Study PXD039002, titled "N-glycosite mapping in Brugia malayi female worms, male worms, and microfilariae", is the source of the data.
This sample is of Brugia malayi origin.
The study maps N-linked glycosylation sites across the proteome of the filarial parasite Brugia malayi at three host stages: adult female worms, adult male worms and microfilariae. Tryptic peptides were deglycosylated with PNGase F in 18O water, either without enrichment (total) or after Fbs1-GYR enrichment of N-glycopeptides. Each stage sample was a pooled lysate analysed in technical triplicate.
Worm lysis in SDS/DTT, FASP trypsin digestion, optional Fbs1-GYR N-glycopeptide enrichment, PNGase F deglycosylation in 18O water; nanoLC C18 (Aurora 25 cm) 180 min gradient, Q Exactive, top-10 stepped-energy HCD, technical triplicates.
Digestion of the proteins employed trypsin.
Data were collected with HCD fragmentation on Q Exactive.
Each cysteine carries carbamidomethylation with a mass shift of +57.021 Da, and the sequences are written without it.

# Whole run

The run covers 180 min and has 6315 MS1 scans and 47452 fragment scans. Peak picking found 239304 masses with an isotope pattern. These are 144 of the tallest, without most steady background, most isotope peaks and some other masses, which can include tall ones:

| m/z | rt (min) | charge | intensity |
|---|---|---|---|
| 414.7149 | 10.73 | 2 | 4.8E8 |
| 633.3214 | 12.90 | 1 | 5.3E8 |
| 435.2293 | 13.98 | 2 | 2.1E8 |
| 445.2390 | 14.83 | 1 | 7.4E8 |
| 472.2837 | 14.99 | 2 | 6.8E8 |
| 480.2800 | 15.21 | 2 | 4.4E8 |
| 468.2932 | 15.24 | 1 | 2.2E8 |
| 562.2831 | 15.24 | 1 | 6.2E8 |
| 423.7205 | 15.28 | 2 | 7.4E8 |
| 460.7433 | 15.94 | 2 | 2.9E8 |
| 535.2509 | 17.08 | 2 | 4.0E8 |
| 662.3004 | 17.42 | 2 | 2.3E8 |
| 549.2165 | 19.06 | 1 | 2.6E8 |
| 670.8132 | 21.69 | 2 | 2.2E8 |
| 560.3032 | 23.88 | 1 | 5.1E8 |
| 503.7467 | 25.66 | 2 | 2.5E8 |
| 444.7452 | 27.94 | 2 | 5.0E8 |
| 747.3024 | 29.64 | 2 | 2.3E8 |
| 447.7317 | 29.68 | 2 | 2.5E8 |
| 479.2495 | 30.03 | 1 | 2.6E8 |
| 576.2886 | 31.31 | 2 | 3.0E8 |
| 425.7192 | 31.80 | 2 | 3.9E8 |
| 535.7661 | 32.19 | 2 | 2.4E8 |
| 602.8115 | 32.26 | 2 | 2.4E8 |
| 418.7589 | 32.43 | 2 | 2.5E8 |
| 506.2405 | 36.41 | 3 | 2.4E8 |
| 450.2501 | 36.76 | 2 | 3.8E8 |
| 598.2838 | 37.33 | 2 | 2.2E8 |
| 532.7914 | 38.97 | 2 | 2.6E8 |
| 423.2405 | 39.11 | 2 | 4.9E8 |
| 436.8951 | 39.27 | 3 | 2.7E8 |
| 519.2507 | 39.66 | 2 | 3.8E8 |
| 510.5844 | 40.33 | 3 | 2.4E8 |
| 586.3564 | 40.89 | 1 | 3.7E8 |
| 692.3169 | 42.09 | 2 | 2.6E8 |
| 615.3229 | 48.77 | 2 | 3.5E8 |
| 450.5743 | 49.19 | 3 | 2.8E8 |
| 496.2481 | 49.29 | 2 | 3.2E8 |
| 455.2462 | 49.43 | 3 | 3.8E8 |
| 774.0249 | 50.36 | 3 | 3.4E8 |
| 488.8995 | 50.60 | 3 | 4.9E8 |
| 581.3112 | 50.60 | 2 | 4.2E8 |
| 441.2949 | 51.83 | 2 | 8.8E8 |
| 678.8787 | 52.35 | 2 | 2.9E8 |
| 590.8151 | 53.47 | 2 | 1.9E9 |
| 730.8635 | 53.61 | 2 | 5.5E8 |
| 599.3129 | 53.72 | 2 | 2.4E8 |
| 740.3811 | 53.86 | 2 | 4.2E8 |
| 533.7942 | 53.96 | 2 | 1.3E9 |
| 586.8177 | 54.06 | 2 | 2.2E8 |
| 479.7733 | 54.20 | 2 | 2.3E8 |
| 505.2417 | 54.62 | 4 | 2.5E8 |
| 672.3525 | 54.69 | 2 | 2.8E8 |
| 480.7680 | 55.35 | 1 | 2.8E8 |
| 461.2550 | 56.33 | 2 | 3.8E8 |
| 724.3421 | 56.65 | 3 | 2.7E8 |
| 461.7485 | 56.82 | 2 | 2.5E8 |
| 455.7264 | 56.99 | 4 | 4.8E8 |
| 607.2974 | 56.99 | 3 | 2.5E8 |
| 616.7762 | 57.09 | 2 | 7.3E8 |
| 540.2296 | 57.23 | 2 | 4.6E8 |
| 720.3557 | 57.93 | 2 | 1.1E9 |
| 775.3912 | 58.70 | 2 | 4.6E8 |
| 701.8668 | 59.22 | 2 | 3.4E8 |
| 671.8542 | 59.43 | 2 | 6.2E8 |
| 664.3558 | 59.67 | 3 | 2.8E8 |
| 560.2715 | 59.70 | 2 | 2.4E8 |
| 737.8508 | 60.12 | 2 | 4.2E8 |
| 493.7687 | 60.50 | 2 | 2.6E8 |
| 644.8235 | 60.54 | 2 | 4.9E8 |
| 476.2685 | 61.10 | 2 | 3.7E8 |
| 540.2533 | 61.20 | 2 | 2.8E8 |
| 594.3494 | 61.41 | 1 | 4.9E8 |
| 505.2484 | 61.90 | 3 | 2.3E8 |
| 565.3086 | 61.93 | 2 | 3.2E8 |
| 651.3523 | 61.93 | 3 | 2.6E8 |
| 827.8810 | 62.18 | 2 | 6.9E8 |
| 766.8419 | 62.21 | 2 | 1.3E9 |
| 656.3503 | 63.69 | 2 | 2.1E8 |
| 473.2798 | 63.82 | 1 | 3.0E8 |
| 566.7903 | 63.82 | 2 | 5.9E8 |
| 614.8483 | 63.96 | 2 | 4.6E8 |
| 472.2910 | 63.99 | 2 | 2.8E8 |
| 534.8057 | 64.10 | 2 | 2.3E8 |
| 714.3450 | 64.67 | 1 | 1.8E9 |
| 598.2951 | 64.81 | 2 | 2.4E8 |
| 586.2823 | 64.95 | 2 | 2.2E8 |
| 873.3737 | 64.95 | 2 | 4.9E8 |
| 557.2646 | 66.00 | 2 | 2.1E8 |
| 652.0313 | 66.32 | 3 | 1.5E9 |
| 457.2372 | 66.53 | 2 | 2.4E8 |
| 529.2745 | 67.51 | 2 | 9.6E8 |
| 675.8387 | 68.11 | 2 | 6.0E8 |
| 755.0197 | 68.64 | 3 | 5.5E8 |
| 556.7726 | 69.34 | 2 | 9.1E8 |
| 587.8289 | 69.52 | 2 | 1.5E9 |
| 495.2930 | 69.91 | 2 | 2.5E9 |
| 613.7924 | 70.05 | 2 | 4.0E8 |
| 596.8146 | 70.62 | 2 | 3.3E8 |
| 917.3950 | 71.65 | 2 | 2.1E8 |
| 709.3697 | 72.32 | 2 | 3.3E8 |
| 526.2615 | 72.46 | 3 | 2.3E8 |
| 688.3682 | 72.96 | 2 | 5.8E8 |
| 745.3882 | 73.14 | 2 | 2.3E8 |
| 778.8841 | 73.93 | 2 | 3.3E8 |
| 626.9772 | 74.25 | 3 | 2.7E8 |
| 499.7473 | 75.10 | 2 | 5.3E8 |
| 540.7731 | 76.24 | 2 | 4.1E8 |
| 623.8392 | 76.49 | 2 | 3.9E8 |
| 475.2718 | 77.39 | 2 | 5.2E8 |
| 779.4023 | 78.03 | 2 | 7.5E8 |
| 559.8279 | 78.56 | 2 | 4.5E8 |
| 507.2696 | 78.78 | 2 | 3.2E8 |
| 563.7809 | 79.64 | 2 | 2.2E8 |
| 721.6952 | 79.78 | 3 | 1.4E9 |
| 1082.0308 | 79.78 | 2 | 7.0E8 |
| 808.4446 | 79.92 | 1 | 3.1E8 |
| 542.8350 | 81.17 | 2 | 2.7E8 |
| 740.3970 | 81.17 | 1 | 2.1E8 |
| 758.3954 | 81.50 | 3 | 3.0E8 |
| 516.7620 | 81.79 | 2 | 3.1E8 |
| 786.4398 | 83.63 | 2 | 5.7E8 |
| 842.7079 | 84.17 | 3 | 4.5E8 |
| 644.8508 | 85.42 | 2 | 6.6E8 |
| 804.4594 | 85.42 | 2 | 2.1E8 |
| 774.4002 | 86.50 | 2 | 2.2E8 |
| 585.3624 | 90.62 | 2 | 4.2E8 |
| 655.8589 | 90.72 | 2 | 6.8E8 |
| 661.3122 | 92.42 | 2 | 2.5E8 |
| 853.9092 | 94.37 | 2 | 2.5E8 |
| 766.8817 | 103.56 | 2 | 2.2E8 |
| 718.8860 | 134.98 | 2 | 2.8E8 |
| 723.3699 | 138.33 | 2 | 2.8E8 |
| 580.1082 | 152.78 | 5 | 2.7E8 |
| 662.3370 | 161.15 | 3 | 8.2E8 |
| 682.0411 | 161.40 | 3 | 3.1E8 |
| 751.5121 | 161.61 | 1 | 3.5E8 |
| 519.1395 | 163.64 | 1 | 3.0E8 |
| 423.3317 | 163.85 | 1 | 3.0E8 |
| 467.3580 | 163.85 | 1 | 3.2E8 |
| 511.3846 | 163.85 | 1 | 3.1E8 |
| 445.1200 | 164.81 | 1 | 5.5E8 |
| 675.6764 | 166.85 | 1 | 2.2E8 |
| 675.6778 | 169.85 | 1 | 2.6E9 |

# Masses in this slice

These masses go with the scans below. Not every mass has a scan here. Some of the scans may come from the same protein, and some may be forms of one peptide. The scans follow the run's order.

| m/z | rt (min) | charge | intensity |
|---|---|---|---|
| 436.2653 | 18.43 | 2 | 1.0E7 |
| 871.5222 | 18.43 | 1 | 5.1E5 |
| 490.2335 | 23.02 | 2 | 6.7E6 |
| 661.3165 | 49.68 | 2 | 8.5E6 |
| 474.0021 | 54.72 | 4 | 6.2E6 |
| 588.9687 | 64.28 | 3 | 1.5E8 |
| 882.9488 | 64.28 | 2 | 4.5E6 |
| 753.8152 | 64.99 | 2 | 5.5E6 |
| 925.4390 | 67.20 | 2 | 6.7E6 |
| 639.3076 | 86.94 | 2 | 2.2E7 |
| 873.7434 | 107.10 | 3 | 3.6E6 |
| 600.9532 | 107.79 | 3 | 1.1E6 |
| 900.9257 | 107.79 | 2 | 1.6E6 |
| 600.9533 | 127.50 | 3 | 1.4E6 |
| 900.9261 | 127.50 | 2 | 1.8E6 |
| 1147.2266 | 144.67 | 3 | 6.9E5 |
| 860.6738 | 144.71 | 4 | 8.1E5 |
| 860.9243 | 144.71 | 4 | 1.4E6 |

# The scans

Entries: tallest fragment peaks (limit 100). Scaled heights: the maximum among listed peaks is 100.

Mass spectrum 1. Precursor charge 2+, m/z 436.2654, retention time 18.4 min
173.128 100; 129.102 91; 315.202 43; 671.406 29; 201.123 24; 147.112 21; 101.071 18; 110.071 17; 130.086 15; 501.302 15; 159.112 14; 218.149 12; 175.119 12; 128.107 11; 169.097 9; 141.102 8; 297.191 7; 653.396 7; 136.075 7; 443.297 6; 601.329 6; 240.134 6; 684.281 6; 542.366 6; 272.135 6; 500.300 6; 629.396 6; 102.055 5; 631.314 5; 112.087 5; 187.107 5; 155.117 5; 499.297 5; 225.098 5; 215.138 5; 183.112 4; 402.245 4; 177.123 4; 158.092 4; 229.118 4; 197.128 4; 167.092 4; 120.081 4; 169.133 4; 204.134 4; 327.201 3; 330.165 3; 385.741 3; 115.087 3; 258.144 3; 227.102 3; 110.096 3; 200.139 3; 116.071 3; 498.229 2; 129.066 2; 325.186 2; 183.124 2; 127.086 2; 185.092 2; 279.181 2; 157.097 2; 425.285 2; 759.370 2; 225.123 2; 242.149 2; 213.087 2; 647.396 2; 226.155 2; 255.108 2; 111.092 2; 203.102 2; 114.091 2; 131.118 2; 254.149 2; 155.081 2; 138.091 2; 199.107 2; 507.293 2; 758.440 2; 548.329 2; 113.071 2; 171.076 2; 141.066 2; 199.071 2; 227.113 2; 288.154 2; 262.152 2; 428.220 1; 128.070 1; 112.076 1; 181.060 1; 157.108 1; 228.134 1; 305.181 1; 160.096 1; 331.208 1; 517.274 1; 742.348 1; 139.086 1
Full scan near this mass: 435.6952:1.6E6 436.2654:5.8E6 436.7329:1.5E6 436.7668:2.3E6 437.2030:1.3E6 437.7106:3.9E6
Peak assignments:
147.112  y1
218.149  y2
315.202  y3
443.297  y4
542.366  y5
671.406  y6
385.741  y7++
201.123  b2
330.165  b3
129.102  y1-H2O
130.086  y1-NH3
200.139  y2-H2O
297.191  y3-H2O
425.285  y4-H2O
653.396  y6-H2O
327.201  y6-H2O++
183.112  b2-H2O
173.128  a2
102.055  immonium E
Leading candidate: TVEVKPAK (confidence 99%)
Source protein: BMA-SQD-1 (bma-sqd-1, A0A0K0JQX1)

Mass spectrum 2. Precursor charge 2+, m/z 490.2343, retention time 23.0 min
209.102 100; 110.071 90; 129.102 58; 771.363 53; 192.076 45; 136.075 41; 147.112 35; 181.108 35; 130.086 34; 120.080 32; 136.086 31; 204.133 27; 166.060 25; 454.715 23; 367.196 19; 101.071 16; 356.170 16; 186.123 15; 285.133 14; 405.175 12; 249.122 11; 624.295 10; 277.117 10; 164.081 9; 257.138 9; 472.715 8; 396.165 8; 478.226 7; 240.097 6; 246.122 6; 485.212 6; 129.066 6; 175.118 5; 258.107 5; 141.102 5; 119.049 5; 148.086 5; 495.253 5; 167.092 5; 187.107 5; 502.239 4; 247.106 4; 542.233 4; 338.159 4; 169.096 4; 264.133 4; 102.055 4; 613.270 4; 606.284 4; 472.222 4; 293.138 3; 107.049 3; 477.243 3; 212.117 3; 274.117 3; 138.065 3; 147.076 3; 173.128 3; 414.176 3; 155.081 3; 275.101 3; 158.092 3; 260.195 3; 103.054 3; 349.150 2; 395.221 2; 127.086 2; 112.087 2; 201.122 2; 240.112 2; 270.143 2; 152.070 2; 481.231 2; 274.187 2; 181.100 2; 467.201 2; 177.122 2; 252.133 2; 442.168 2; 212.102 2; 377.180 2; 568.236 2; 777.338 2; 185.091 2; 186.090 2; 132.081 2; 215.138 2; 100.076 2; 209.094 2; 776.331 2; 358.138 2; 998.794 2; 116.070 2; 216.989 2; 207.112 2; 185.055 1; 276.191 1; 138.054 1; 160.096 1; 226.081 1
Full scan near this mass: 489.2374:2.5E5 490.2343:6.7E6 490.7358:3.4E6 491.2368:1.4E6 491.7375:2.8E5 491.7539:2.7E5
Peak assignments:
147.112  y1
204.133  y2
367.196  y3
495.253  y4
624.295  y5
771.363  y6
454.715  y7++
209.102  b2
356.170  b3
485.212  b4
613.270  b5
776.331  b6
129.102  y1-H2O
130.086  y1-NH3
186.123  y2-H2O
187.107  y2-NH3
477.243  y4-H2O
478.226  y4-NH3
606.284  y5-H2O
377.180  y6-H2O++
338.159  b3-H2O
467.201  b4-H2O
181.108  a2
481.231  p-H2O++
240.097  internal EQ-H2O
249.122  internal FE-CO
257.138  internal HF-CO
258.107  internal EQ
277.117  internal FE
285.133  internal HF
349.150  internal QYG
396.165  internal HFE-H2O
405.175  internal FEQ
414.176  internal HFE
542.233  internal HFEQ
568.236  internal FEQY
101.071  immonium Q
102.055  immonium E
110.071  immonium H
120.080  immonium F
136.075  immonium Y
Leading candidate: AHFEQYGK (confidence 99%)
Source protein: BMA-SQD-1 (bma-sqd-1, A0A0K0JQX1)

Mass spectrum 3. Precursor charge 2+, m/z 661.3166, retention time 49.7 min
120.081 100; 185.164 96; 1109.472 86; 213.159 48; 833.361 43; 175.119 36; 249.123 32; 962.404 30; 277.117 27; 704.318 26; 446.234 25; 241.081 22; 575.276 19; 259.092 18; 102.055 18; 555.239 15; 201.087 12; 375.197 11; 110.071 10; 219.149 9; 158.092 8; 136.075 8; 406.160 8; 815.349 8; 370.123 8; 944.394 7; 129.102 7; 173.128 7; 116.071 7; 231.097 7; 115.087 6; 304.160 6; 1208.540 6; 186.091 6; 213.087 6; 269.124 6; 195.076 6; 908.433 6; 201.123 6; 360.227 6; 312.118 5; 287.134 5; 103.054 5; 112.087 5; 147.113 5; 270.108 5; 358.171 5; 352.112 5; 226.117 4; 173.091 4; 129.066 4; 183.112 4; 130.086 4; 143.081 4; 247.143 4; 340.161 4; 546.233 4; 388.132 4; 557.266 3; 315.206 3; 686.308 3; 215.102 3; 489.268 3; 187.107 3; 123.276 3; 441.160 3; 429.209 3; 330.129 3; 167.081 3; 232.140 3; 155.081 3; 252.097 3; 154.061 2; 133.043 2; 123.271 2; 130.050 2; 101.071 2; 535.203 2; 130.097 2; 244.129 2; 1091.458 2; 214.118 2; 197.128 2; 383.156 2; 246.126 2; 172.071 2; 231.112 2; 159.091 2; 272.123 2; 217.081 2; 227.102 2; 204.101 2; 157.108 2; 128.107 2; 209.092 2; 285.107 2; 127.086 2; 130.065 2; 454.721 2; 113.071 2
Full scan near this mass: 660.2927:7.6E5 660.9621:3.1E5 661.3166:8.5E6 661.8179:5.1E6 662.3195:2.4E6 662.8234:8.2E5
Peak assignments:
175.119  y1
304.160  y2
375.197  y3
446.234  y4
575.276  y5
704.318  y6
833.361  y7
962.404  y8
1109.472  y9
555.239  y9++
1208.540  y10
213.159  b2
360.227  b3
489.268  b4
157.108  y1-H2O
158.092  y1-NH3
287.134  y2-NH3
358.171  y3-NH3
429.209  y4-NH3
557.266  y5-H2O
686.308  y6-H2O
815.349  y7-H2O
944.394  y8-H2O
1091.458  y9-H2O
546.233  y9-H2O++
185.164  a2
115.087  internal AA-CO
143.081  internal AA
173.091  internal EA-CO
201.087  internal EA
219.149  internal VF-CO
231.097  internal EE-CO
241.081  internal EE-H2O
247.143  internal VF
249.123  internal FE-CO
259.092  internal EE
272.123  internal EAA
277.117  internal FE
312.118  internal EEA-H2O
330.129  internal EEA
370.123  internal EEE-H2O
388.132  internal EEE
406.160  internal FEE
535.203  internal FEEE
102.055  immonium E
112.087  immonium R-NH3
120.081  immonium F
Leading candidate: IVFEEEEAAER (confidence 99%)
Source protein: BMA-SQD-1 (bma-sqd-1, A0A0K0JQX1)

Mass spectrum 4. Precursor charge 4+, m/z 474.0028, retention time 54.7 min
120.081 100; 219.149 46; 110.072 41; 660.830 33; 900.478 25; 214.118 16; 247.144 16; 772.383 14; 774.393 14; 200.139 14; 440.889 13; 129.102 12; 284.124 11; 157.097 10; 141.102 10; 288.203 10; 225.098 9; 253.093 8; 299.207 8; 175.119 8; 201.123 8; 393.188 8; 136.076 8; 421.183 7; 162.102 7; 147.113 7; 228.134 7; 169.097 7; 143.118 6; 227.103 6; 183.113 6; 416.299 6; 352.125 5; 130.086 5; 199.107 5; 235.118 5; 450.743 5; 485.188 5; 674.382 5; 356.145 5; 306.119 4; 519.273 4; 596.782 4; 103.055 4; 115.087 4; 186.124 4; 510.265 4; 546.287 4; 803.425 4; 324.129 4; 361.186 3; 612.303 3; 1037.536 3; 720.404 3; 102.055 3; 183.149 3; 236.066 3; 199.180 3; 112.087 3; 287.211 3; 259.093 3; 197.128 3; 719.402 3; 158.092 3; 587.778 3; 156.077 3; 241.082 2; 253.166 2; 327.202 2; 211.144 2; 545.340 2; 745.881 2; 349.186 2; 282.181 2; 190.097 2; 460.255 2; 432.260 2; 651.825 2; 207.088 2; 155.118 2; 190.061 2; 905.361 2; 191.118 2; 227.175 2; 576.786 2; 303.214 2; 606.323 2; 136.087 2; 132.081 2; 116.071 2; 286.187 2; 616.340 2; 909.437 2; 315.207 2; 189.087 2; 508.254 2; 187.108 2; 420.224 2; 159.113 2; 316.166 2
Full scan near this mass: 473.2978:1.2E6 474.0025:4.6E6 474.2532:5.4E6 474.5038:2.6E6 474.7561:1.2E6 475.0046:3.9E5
Peak assignments: no ion series assigned
Leading candidate: unassigned

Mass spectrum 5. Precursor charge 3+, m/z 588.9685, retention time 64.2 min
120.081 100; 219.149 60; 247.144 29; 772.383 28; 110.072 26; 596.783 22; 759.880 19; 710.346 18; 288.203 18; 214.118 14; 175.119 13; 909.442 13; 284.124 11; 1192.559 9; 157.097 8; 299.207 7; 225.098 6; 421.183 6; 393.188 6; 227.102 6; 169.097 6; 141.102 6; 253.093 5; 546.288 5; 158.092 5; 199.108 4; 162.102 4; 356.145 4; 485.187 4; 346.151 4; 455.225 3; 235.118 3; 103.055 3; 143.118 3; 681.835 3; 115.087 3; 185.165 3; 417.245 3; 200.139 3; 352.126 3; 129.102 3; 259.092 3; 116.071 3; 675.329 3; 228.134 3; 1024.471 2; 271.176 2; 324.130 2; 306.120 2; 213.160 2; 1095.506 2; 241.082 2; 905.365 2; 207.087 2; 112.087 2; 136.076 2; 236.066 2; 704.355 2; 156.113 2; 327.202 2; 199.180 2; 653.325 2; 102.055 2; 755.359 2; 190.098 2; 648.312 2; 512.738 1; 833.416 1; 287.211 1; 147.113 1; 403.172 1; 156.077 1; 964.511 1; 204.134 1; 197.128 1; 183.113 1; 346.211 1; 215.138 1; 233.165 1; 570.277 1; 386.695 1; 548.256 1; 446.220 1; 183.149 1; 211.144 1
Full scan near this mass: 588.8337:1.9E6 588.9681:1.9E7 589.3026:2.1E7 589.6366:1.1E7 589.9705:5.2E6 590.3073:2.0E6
Peak assignments:
175.119  y1
288.203  y2
417.245  y3
546.288  y4
675.329  y5
772.383  y6
386.695  y6++
909.442  y7
455.225  y7++
1024.471  y8
512.738  y8++
1095.506  y9
548.256  y9++
1192.559  y10
596.783  y10++
653.325  y11++
681.835  y12++
710.346  y13++
759.880  y14++
833.416  y15++
247.144  b2
346.211  b3
158.092  y1-NH3
271.176  y2-NH3
755.359  y6-NH3
446.220  y7-H2O++
219.149  a2
129.102  internal VG-CO
141.102  internal PA-CO
157.097  internal VG
169.097  internal PA
183.149  internal LP-CO
199.108  internal PE-CO
211.144  internal LP
214.118  internal VGG
225.098  internal DH-CO
227.102  internal PE
228.134  internal GGL
235.118  internal HP
241.082  internal EE-H2O
253.093  internal DH
259.092  internal EE
284.124  internal PAD
324.130  internal ADH
327.202  internal VGGL
356.145  internal PEE
421.183  internal PADH
485.187  internal PEEE
102.055  immonium E
110.072  immonium H
112.087  immonium R-NH3
120.081  immonium F
Leading candidate: VFVGGLPADHPEEELR (confidence 99%)
Source protein: BMA-SQD-1 (bma-sqd-1, A0A0K0JQX1)

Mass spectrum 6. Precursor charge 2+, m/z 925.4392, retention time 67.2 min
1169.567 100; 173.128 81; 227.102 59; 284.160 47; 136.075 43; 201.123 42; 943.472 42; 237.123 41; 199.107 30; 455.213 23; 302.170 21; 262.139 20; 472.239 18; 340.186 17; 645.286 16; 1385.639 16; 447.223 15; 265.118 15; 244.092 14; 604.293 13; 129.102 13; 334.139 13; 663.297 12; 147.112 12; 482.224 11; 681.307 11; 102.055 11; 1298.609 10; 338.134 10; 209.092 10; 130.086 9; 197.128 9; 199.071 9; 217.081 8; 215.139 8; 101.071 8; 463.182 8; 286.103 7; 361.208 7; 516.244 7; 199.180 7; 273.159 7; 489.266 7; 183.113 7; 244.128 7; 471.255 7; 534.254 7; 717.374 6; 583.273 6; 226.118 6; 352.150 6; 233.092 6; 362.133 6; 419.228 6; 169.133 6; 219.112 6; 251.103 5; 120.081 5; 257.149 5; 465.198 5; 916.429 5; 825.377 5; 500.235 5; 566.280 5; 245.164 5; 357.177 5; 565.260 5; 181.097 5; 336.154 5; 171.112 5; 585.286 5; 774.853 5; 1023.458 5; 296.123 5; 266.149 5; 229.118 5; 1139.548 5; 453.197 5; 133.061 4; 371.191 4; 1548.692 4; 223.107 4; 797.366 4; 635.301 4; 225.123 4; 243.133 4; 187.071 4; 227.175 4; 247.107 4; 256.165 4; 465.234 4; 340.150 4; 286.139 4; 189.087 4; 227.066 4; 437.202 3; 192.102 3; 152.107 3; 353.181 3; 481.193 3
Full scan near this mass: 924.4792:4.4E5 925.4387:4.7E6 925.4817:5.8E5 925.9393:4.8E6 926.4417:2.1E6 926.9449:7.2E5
Peak assignments:
147.112  y1
262.139  y2
361.208  y3
489.266  y4
604.293  y5
717.374  y6
943.472  y8
472.239  y8++
1169.567  y10
585.286  y10++
1298.609  y11
1385.639  y12
1548.692  y13
774.853  y13++
825.377  y14++
201.123  b2
302.170  b3
465.234  b4
681.307  b6
129.102  y1-H2O
130.086  y1-NH3
244.128  y2-H2O
471.255  y4-H2O
183.113  b2-H2O
284.160  b3-H2O
447.223  b4-H2O
534.254  b5-H2O
663.297  b6-H2O
173.128  a2
916.429  p-H2O++
189.087  internal SE-CO
197.128  internal LT-H2O
199.071  internal SE-H2O
199.107  internal EP-CO
209.092  internal EP-H2O
215.139  internal LT
217.081  internal SE
223.107  internal YS-CO
225.123  internal EL-H2O
227.102  internal EP
229.118  internal LD
233.092  internal YS-H2O
237.123  internal TY-CO
243.133  internal EL
244.092  internal DQ
247.107  internal TY-H2O
251.103  internal YS
265.118  internal TY
334.139  internal TYS-H2O
340.186  internal PEL
352.150  internal TYS
357.177  internal LDQ
453.197  internal EPEP
455.213  internal PELD
481.193  internal TYSE
566.280  internal PEPEL
583.273  internal PELDQ
101.071  immonium Q
102.055  immonium E
136.075  immonium Y
Leading candidate: SLTYSEPEPELDQVDK (confidence 99%)
Source protein: 1-phosphatidylinositol-5-phosphate 4-kinase (bma-ppk-2, A0A0K0JP72)

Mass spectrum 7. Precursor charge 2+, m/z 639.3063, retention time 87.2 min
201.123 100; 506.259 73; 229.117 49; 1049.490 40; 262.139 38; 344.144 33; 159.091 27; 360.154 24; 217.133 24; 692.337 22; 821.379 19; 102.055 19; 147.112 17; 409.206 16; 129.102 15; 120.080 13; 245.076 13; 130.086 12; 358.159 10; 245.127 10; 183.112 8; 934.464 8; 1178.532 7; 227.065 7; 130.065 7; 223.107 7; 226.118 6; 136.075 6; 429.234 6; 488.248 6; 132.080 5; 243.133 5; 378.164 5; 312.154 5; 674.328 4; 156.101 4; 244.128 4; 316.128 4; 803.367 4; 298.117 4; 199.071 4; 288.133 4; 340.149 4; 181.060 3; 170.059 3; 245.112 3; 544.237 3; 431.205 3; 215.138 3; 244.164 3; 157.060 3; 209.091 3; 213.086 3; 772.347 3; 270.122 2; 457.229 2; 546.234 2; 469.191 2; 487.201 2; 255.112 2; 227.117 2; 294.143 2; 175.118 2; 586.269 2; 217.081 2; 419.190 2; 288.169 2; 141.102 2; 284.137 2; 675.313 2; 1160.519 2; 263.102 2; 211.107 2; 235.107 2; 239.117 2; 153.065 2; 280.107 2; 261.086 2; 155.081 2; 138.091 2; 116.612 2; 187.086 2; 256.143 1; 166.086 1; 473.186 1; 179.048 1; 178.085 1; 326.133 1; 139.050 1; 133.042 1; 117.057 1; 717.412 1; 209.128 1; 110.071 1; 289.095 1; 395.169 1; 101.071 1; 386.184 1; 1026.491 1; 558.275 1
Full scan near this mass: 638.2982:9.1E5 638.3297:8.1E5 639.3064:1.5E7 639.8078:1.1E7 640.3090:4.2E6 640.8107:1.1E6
Peak assignments:
147.112  y1
262.139  y2
409.206  y3
506.259  y4
692.337  y5
821.379  y6
934.464  y7
1049.490  y8
1178.532  y9
229.117  b2
344.144  b3
457.229  b4
586.269  b5
772.347  b6
129.102  y1-H2O
130.086  y1-NH3
244.128  y2-H2O
245.112  y2-NH3
488.248  y4-H2O
674.328  y5-H2O
675.313  y5-NH3
803.367  y6-H2O
1160.519  y9-H2O
211.107  b2-H2O
326.133  b3-H2O
201.123  a2
429.234  a4
558.275  a5
215.138  internal IE-CO
217.081  internal ED-CO
217.133  internal PF-CO
227.065  internal ED-H2O
235.107  internal FD-CO
243.133  internal IE
245.076  internal ED
245.127  internal PF
256.143  internal WP-CO
263.102  internal FD
284.137  internal WP
288.133  internal EW-CO
298.117  internal EW-H2O
316.128  internal EW
340.149  internal EDI-H2O
358.159  internal EDI
360.154  internal PFD
431.205  internal WPF
487.201  internal EDIE
544.237  internal DIEW
546.234  internal WPFD
102.055  immonium E
120.080  immonium F
159.091  immonium W
Leading candidate: VEDIEWPFDK (confidence 99%)
Source protein: BMA-SQD-1 (bma-sqd-1, A0A0K0JQX1)

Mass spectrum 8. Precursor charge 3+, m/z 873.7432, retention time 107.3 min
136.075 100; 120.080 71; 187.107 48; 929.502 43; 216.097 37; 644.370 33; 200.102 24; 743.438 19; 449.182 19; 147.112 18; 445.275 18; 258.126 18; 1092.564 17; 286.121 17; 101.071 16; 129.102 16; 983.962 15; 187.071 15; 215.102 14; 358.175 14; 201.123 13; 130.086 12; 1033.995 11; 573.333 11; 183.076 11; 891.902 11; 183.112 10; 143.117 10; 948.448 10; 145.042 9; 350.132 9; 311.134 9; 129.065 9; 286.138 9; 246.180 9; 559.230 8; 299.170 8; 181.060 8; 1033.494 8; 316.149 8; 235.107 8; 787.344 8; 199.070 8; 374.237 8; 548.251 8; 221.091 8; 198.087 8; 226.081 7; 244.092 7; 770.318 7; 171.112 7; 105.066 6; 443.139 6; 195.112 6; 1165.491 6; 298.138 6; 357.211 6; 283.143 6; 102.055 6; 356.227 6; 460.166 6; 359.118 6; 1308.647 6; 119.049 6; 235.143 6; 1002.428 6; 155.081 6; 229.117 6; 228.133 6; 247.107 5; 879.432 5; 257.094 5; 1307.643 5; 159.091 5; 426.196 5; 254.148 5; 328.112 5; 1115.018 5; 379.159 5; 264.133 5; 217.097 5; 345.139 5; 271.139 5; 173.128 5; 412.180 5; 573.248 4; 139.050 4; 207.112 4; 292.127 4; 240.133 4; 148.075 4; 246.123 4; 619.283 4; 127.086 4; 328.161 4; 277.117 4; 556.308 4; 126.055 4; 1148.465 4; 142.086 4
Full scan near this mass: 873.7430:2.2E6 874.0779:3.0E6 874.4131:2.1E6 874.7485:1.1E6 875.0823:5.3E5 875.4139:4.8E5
Peak assignments:
147.112  y1
246.180  y2
374.237  y3
445.275  y4
573.333  y5
644.370  y6
743.438  y7
929.502  y9
1092.564  y10
1307.643  y12
215.102  b2
316.149  b3
559.230  b5
787.344  b7
1002.428  b9
1165.491  b10
129.102  y1-H2O
130.086  y1-NH3
356.227  y3-H2O
357.211  y3-NH3
556.308  y5-NH3
298.138  b3-H2O
412.180  b4-H2O
770.318  b7-NH3
1148.465  b10-NH3
187.107  a2
143.117  internal VA-CO
171.112  internal VA
173.128  internal VT-CO
183.112  internal VT-H2O
187.071  internal GE
198.087  internal TN-H2O
200.102  internal AQ
201.123  internal VT
207.112  internal FS-CO
216.097  internal TN
217.097  internal FS-H2O
221.091  internal YG
226.081  internal NE-H2O
228.133  internal QV
229.117  internal DL
235.107  internal FS
244.092  internal NE
264.133  internal QY-CO
271.139  internal AQA
286.138  internal GEV
292.127  internal QY
299.170  internal VAQ
328.161  internal QAQ
345.139  internal TNE
350.132  internal YGE
359.118  internal NED
379.159  internal SQY
460.166  internal TNED
101.071  immonium Q
102.055  immonium E
120.080  immonium F
136.075  immonium Y
1308.647  y12 13C
Leading candidate: DVTNEDLSQYFSQYGEVAQAQVK (confidence 99%)
Source protein: BMA-SQD-1 (bma-sqd-1, A0A0K0JQX1)

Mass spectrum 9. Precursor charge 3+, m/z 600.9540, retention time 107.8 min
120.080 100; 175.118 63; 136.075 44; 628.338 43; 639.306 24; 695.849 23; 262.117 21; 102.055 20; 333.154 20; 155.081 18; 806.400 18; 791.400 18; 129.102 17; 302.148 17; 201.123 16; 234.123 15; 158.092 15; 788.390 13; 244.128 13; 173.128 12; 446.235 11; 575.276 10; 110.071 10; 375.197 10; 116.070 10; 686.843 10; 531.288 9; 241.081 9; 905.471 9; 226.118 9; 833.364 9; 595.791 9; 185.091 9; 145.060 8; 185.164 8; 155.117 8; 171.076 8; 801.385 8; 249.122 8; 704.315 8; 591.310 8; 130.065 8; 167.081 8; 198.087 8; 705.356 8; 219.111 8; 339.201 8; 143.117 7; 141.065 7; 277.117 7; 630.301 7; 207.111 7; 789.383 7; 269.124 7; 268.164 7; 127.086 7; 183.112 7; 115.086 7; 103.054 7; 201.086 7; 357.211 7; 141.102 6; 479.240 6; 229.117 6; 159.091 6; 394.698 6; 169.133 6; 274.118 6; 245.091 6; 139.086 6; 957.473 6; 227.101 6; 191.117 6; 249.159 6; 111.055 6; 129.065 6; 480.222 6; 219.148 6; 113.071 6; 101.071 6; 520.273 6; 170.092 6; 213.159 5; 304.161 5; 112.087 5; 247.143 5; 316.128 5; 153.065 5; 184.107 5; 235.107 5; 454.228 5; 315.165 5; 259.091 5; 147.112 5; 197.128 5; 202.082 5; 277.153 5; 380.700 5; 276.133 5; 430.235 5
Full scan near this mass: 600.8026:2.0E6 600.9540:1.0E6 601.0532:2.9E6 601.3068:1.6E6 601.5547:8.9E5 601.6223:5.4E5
Against scan 3, the neutral mass is about 479.22 Da heavier. Recurring here: that scan's y1, y2, y3, y4, y5, y6 and y7.
Peak assignments:
175.118  y1
304.161  y2
375.197  y3
446.235  y4
575.276  y5
704.315  y6
833.364  y7
262.117  b2
333.154  b3
480.222  b4
158.092  y1-NH3
245.091  b2-NH3
316.128  b3-NH3
234.123  a2
102.055  immonium E
112.087  immonium R-NH3
120.080  immonium F
Leading candidate: NFAFIVFEEEEAAER (confidence 99%)
Source protein: BMA-SQD-1 (bma-sqd-1, A0A0K0JQX1)

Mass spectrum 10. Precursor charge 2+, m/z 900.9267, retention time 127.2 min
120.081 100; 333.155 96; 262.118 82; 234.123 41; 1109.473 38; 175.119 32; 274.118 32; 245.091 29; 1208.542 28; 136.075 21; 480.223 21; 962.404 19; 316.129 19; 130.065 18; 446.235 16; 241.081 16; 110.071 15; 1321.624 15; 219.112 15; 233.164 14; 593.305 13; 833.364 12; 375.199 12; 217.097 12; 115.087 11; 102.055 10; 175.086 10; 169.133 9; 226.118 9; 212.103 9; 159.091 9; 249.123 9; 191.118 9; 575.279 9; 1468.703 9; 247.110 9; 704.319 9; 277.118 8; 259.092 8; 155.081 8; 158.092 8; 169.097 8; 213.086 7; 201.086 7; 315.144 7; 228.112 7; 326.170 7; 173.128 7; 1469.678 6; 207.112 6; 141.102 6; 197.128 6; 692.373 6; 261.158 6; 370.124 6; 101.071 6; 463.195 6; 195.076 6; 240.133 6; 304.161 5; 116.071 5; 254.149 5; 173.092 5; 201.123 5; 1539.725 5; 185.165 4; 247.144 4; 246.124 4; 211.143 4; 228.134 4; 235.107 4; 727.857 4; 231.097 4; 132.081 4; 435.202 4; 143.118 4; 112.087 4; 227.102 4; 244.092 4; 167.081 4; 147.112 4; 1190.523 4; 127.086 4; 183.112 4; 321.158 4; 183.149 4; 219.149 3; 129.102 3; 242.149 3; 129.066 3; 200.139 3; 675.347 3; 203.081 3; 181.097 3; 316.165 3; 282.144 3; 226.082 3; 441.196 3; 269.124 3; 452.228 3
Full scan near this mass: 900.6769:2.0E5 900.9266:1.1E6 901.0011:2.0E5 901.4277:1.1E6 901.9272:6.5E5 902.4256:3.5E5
Same neutral mass as scan 9, at another charge, but 19 min later. The peaks in common include scan 9's b4, y1, y2, y3, y4, y5, y6 and y7.
Peak assignments:
175.119  y1
304.161  y2
375.199  y3
446.235  y4
575.279  y5
704.319  y6
833.364  y7
962.404  y8
1109.473  y9
1208.542  y10
1321.624  y11
1468.703  y12
1539.725  y13
262.118  b2
333.155  b3
480.223  b4
593.305  b5
692.373  b6
158.092  y1-NH3
1190.523  y10-H2O
245.091  b2-NH3
315.144  b3-H2O
316.129  b3-NH3
463.195  b4-NH3
675.347  b6-NH3
234.123  a2
452.228  a4
173.092  internal EA-CO
191.118  internal FA-CO
201.086  internal EA
219.112  internal FA
219.149  internal VF-CO
231.097  internal EE-CO
233.164  internal FI-CO
241.081  internal EE-H2O
247.144  internal VF
249.123  internal FE-CO
259.092  internal EE
261.158  internal FI
277.118  internal FE
102.055  immonium E
112.087  immonium R-NH3
120.081  immonium F
Leading candidate: NFAFIVFEEEEAAER (confidence 99%)
Source protein: BMA-SQD-1 (bma-sqd-1, A0A0K0JQX1)

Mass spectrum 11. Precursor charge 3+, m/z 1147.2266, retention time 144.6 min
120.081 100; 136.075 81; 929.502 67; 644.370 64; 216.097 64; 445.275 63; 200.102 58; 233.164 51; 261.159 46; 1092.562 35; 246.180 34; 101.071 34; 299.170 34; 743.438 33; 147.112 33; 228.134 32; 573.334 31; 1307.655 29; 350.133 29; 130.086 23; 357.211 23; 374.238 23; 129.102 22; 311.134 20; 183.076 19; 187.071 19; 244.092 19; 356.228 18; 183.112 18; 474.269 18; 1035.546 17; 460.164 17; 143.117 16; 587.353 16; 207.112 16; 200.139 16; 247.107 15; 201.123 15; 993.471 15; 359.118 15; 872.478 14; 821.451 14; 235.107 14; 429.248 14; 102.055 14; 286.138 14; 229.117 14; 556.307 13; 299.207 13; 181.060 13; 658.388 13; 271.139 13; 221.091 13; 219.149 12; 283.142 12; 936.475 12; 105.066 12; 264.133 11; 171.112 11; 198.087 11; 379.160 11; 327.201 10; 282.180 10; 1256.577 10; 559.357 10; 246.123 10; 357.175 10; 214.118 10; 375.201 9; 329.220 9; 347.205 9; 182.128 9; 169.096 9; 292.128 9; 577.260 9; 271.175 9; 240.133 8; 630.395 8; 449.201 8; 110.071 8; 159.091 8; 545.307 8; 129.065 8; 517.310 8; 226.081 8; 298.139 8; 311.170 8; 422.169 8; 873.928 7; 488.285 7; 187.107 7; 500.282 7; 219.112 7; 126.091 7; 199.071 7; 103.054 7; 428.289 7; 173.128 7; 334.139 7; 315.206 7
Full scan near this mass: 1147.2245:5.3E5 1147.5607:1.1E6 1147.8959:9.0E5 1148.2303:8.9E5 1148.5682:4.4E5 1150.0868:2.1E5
Compared with scan 8, the neutral mass is about 820.45 Da heavier. Shared peaks include that scan's y3, y4, y5, y6, y7, y9, y10 and y12. Shifted by that mass: that scan's b2 to 1035.546 (b10 here).
Peak assignments:
147.112  y1
246.180  y2
374.238  y3
445.275  y4
573.334  y5
644.370  y6
743.438  y7
872.478  y8
929.502  y9
1092.562  y10
1307.655  y12
261.159  b2
474.269  b5
587.353  b6
658.388  b7
821.451  b8
936.475  b9
1035.546  b10
129.102  y1-H2O
130.086  y1-NH3
356.228  y3-H2O
357.211  y3-NH3
556.307  y5-NH3
233.164  a2
559.357  a6
630.395  a7
143.117  internal GI-CO
171.112  internal GI
173.128  internal VT-CO
183.112  internal VT-H2O
187.071  internal GE
198.087  internal TN-H2O
200.102  internal AQ
200.139  internal QV-CO
201.123  internal VT
207.112  internal AY-CO
214.118  internal VGG
216.097  internal TN
221.091  internal YG
226.081  internal NE-H2O
228.134  internal QV
229.117  internal DL
235.107  internal AY
244.092  internal NE
264.133  internal QY-CO
271.139  internal AQA
286.138  internal GEV
292.128  internal QY
299.170  internal VAQ
327.201  internal VGGI
350.133  internal AYD
357.175  internal GEVA
359.118  internal NED
379.160  internal SQY
449.201  internal AYDV
460.164  internal TNED
101.071  immonium Q
102.055  immonium E
120.081  immonium F
136.075  immonium Y
Leading candidate: IFVGGIAYDVTNEDLSQYFSQYGEVAQAQVK (confidence 99%)
Source protein: BMA-SQD-1 (bma-sqd-1, A0A0K0JQX1)

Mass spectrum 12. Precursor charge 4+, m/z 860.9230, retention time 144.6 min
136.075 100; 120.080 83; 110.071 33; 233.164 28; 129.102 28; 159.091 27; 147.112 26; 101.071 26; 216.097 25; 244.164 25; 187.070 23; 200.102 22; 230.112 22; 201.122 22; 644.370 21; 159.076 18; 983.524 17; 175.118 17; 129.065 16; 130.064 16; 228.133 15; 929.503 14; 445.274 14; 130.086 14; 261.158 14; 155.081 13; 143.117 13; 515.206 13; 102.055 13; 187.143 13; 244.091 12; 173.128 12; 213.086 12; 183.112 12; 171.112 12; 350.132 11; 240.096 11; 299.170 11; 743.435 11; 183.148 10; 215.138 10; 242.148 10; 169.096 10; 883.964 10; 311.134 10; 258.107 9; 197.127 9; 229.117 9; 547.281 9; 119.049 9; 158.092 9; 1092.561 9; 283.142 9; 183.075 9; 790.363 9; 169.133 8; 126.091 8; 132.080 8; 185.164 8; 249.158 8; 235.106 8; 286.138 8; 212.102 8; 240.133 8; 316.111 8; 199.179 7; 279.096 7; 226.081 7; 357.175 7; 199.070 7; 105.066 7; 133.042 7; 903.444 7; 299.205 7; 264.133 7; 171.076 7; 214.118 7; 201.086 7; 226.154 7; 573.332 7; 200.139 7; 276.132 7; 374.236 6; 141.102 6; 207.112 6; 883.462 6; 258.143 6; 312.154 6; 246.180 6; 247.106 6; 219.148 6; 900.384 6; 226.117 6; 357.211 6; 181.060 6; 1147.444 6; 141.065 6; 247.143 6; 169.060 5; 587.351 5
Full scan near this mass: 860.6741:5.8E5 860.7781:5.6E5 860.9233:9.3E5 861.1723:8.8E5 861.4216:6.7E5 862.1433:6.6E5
Peak assignments:
147.112  y1
246.180  y2
374.236  y3
445.274  y4
573.332  y5
644.370  y6
743.435  y7
929.503  y9
1092.561  y10
261.158  b2
587.351  b6
129.102  y1-H2O
130.086  y1-NH3
357.211  y3-NH3
233.164  a2
214.118  internal VGG
228.133  internal GGI
242.148  internal GIA
286.138  internal GEV
299.170  internal VAQ
350.132  internal AYD
357.175  internal GEVA
101.071  immonium Q
102.055  immonium E
120.080  immonium F
136.075  immonium Y
Leading candidate: IFVGGIAYDVTNEDLSQYFSQYGEVAQAQVK as its M+1 isotope (confidence 85%); else something else (confidence 15%)
Source protein: BMA-SQD-1 (bma-sqd-1, A0A0K0JQX1)

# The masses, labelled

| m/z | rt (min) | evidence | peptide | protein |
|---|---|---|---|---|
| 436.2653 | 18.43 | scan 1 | TVEVKPAK | bma-sqd-1 |
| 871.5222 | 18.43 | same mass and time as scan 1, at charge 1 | TVEVKPAK | bma-sqd-1 |
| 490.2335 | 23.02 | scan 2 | AHFEQYGK | bma-sqd-1 |
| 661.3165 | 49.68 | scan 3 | IVFEEEEAAER | bma-sqd-1 |
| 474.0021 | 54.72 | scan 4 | no label | - |
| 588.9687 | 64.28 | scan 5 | VFVGGLPADHPEEELR | bma-sqd-1 |
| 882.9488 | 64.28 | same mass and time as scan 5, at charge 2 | VFVGGLPADHPEEELR | bma-sqd-1 |
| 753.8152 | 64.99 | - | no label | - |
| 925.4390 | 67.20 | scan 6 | SLTYSEPEPELDQVDK | bma-ppk-2 |
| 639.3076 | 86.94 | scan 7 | VEDIEWPFDK | bma-sqd-1 |
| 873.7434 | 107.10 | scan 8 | DVTNEDLSQYFSQYGEVAQAQVK | bma-sqd-1 |
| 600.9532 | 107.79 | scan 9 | NFAFIVFEEEEAAER | bma-sqd-1 |
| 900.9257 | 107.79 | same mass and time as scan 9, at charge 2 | NFAFIVFEEEEAAER | bma-sqd-1 |
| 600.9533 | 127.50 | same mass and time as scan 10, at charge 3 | NFAFIVFEEEEAAER | bma-sqd-1 |
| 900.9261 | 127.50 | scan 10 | NFAFIVFEEEEAAER | bma-sqd-1 |
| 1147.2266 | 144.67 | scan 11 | IFVGGIAYDVTNEDLSQYFSQYGEVAQAQVK | bma-sqd-1 |
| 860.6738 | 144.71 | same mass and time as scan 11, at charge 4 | IFVGGIAYDVTNEDLSQYFSQYGEVAQAQVK | bma-sqd-1 |
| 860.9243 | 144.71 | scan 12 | IFVGGIAYDVTNEDLSQYFSQYGEVAQAQVK as its M+1 isotope | bma-sqd-1 |

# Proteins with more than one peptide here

- Scans 1, 2, 3, 5, 7, 8, 9, 10, 11 and 12: 8 peptides of BMA-SQD-1 (bma-sqd-1, A0A0K0JQX1). These scans cover residues 40-70, 107-114, 121-154 and 161-175 of its 300 residues.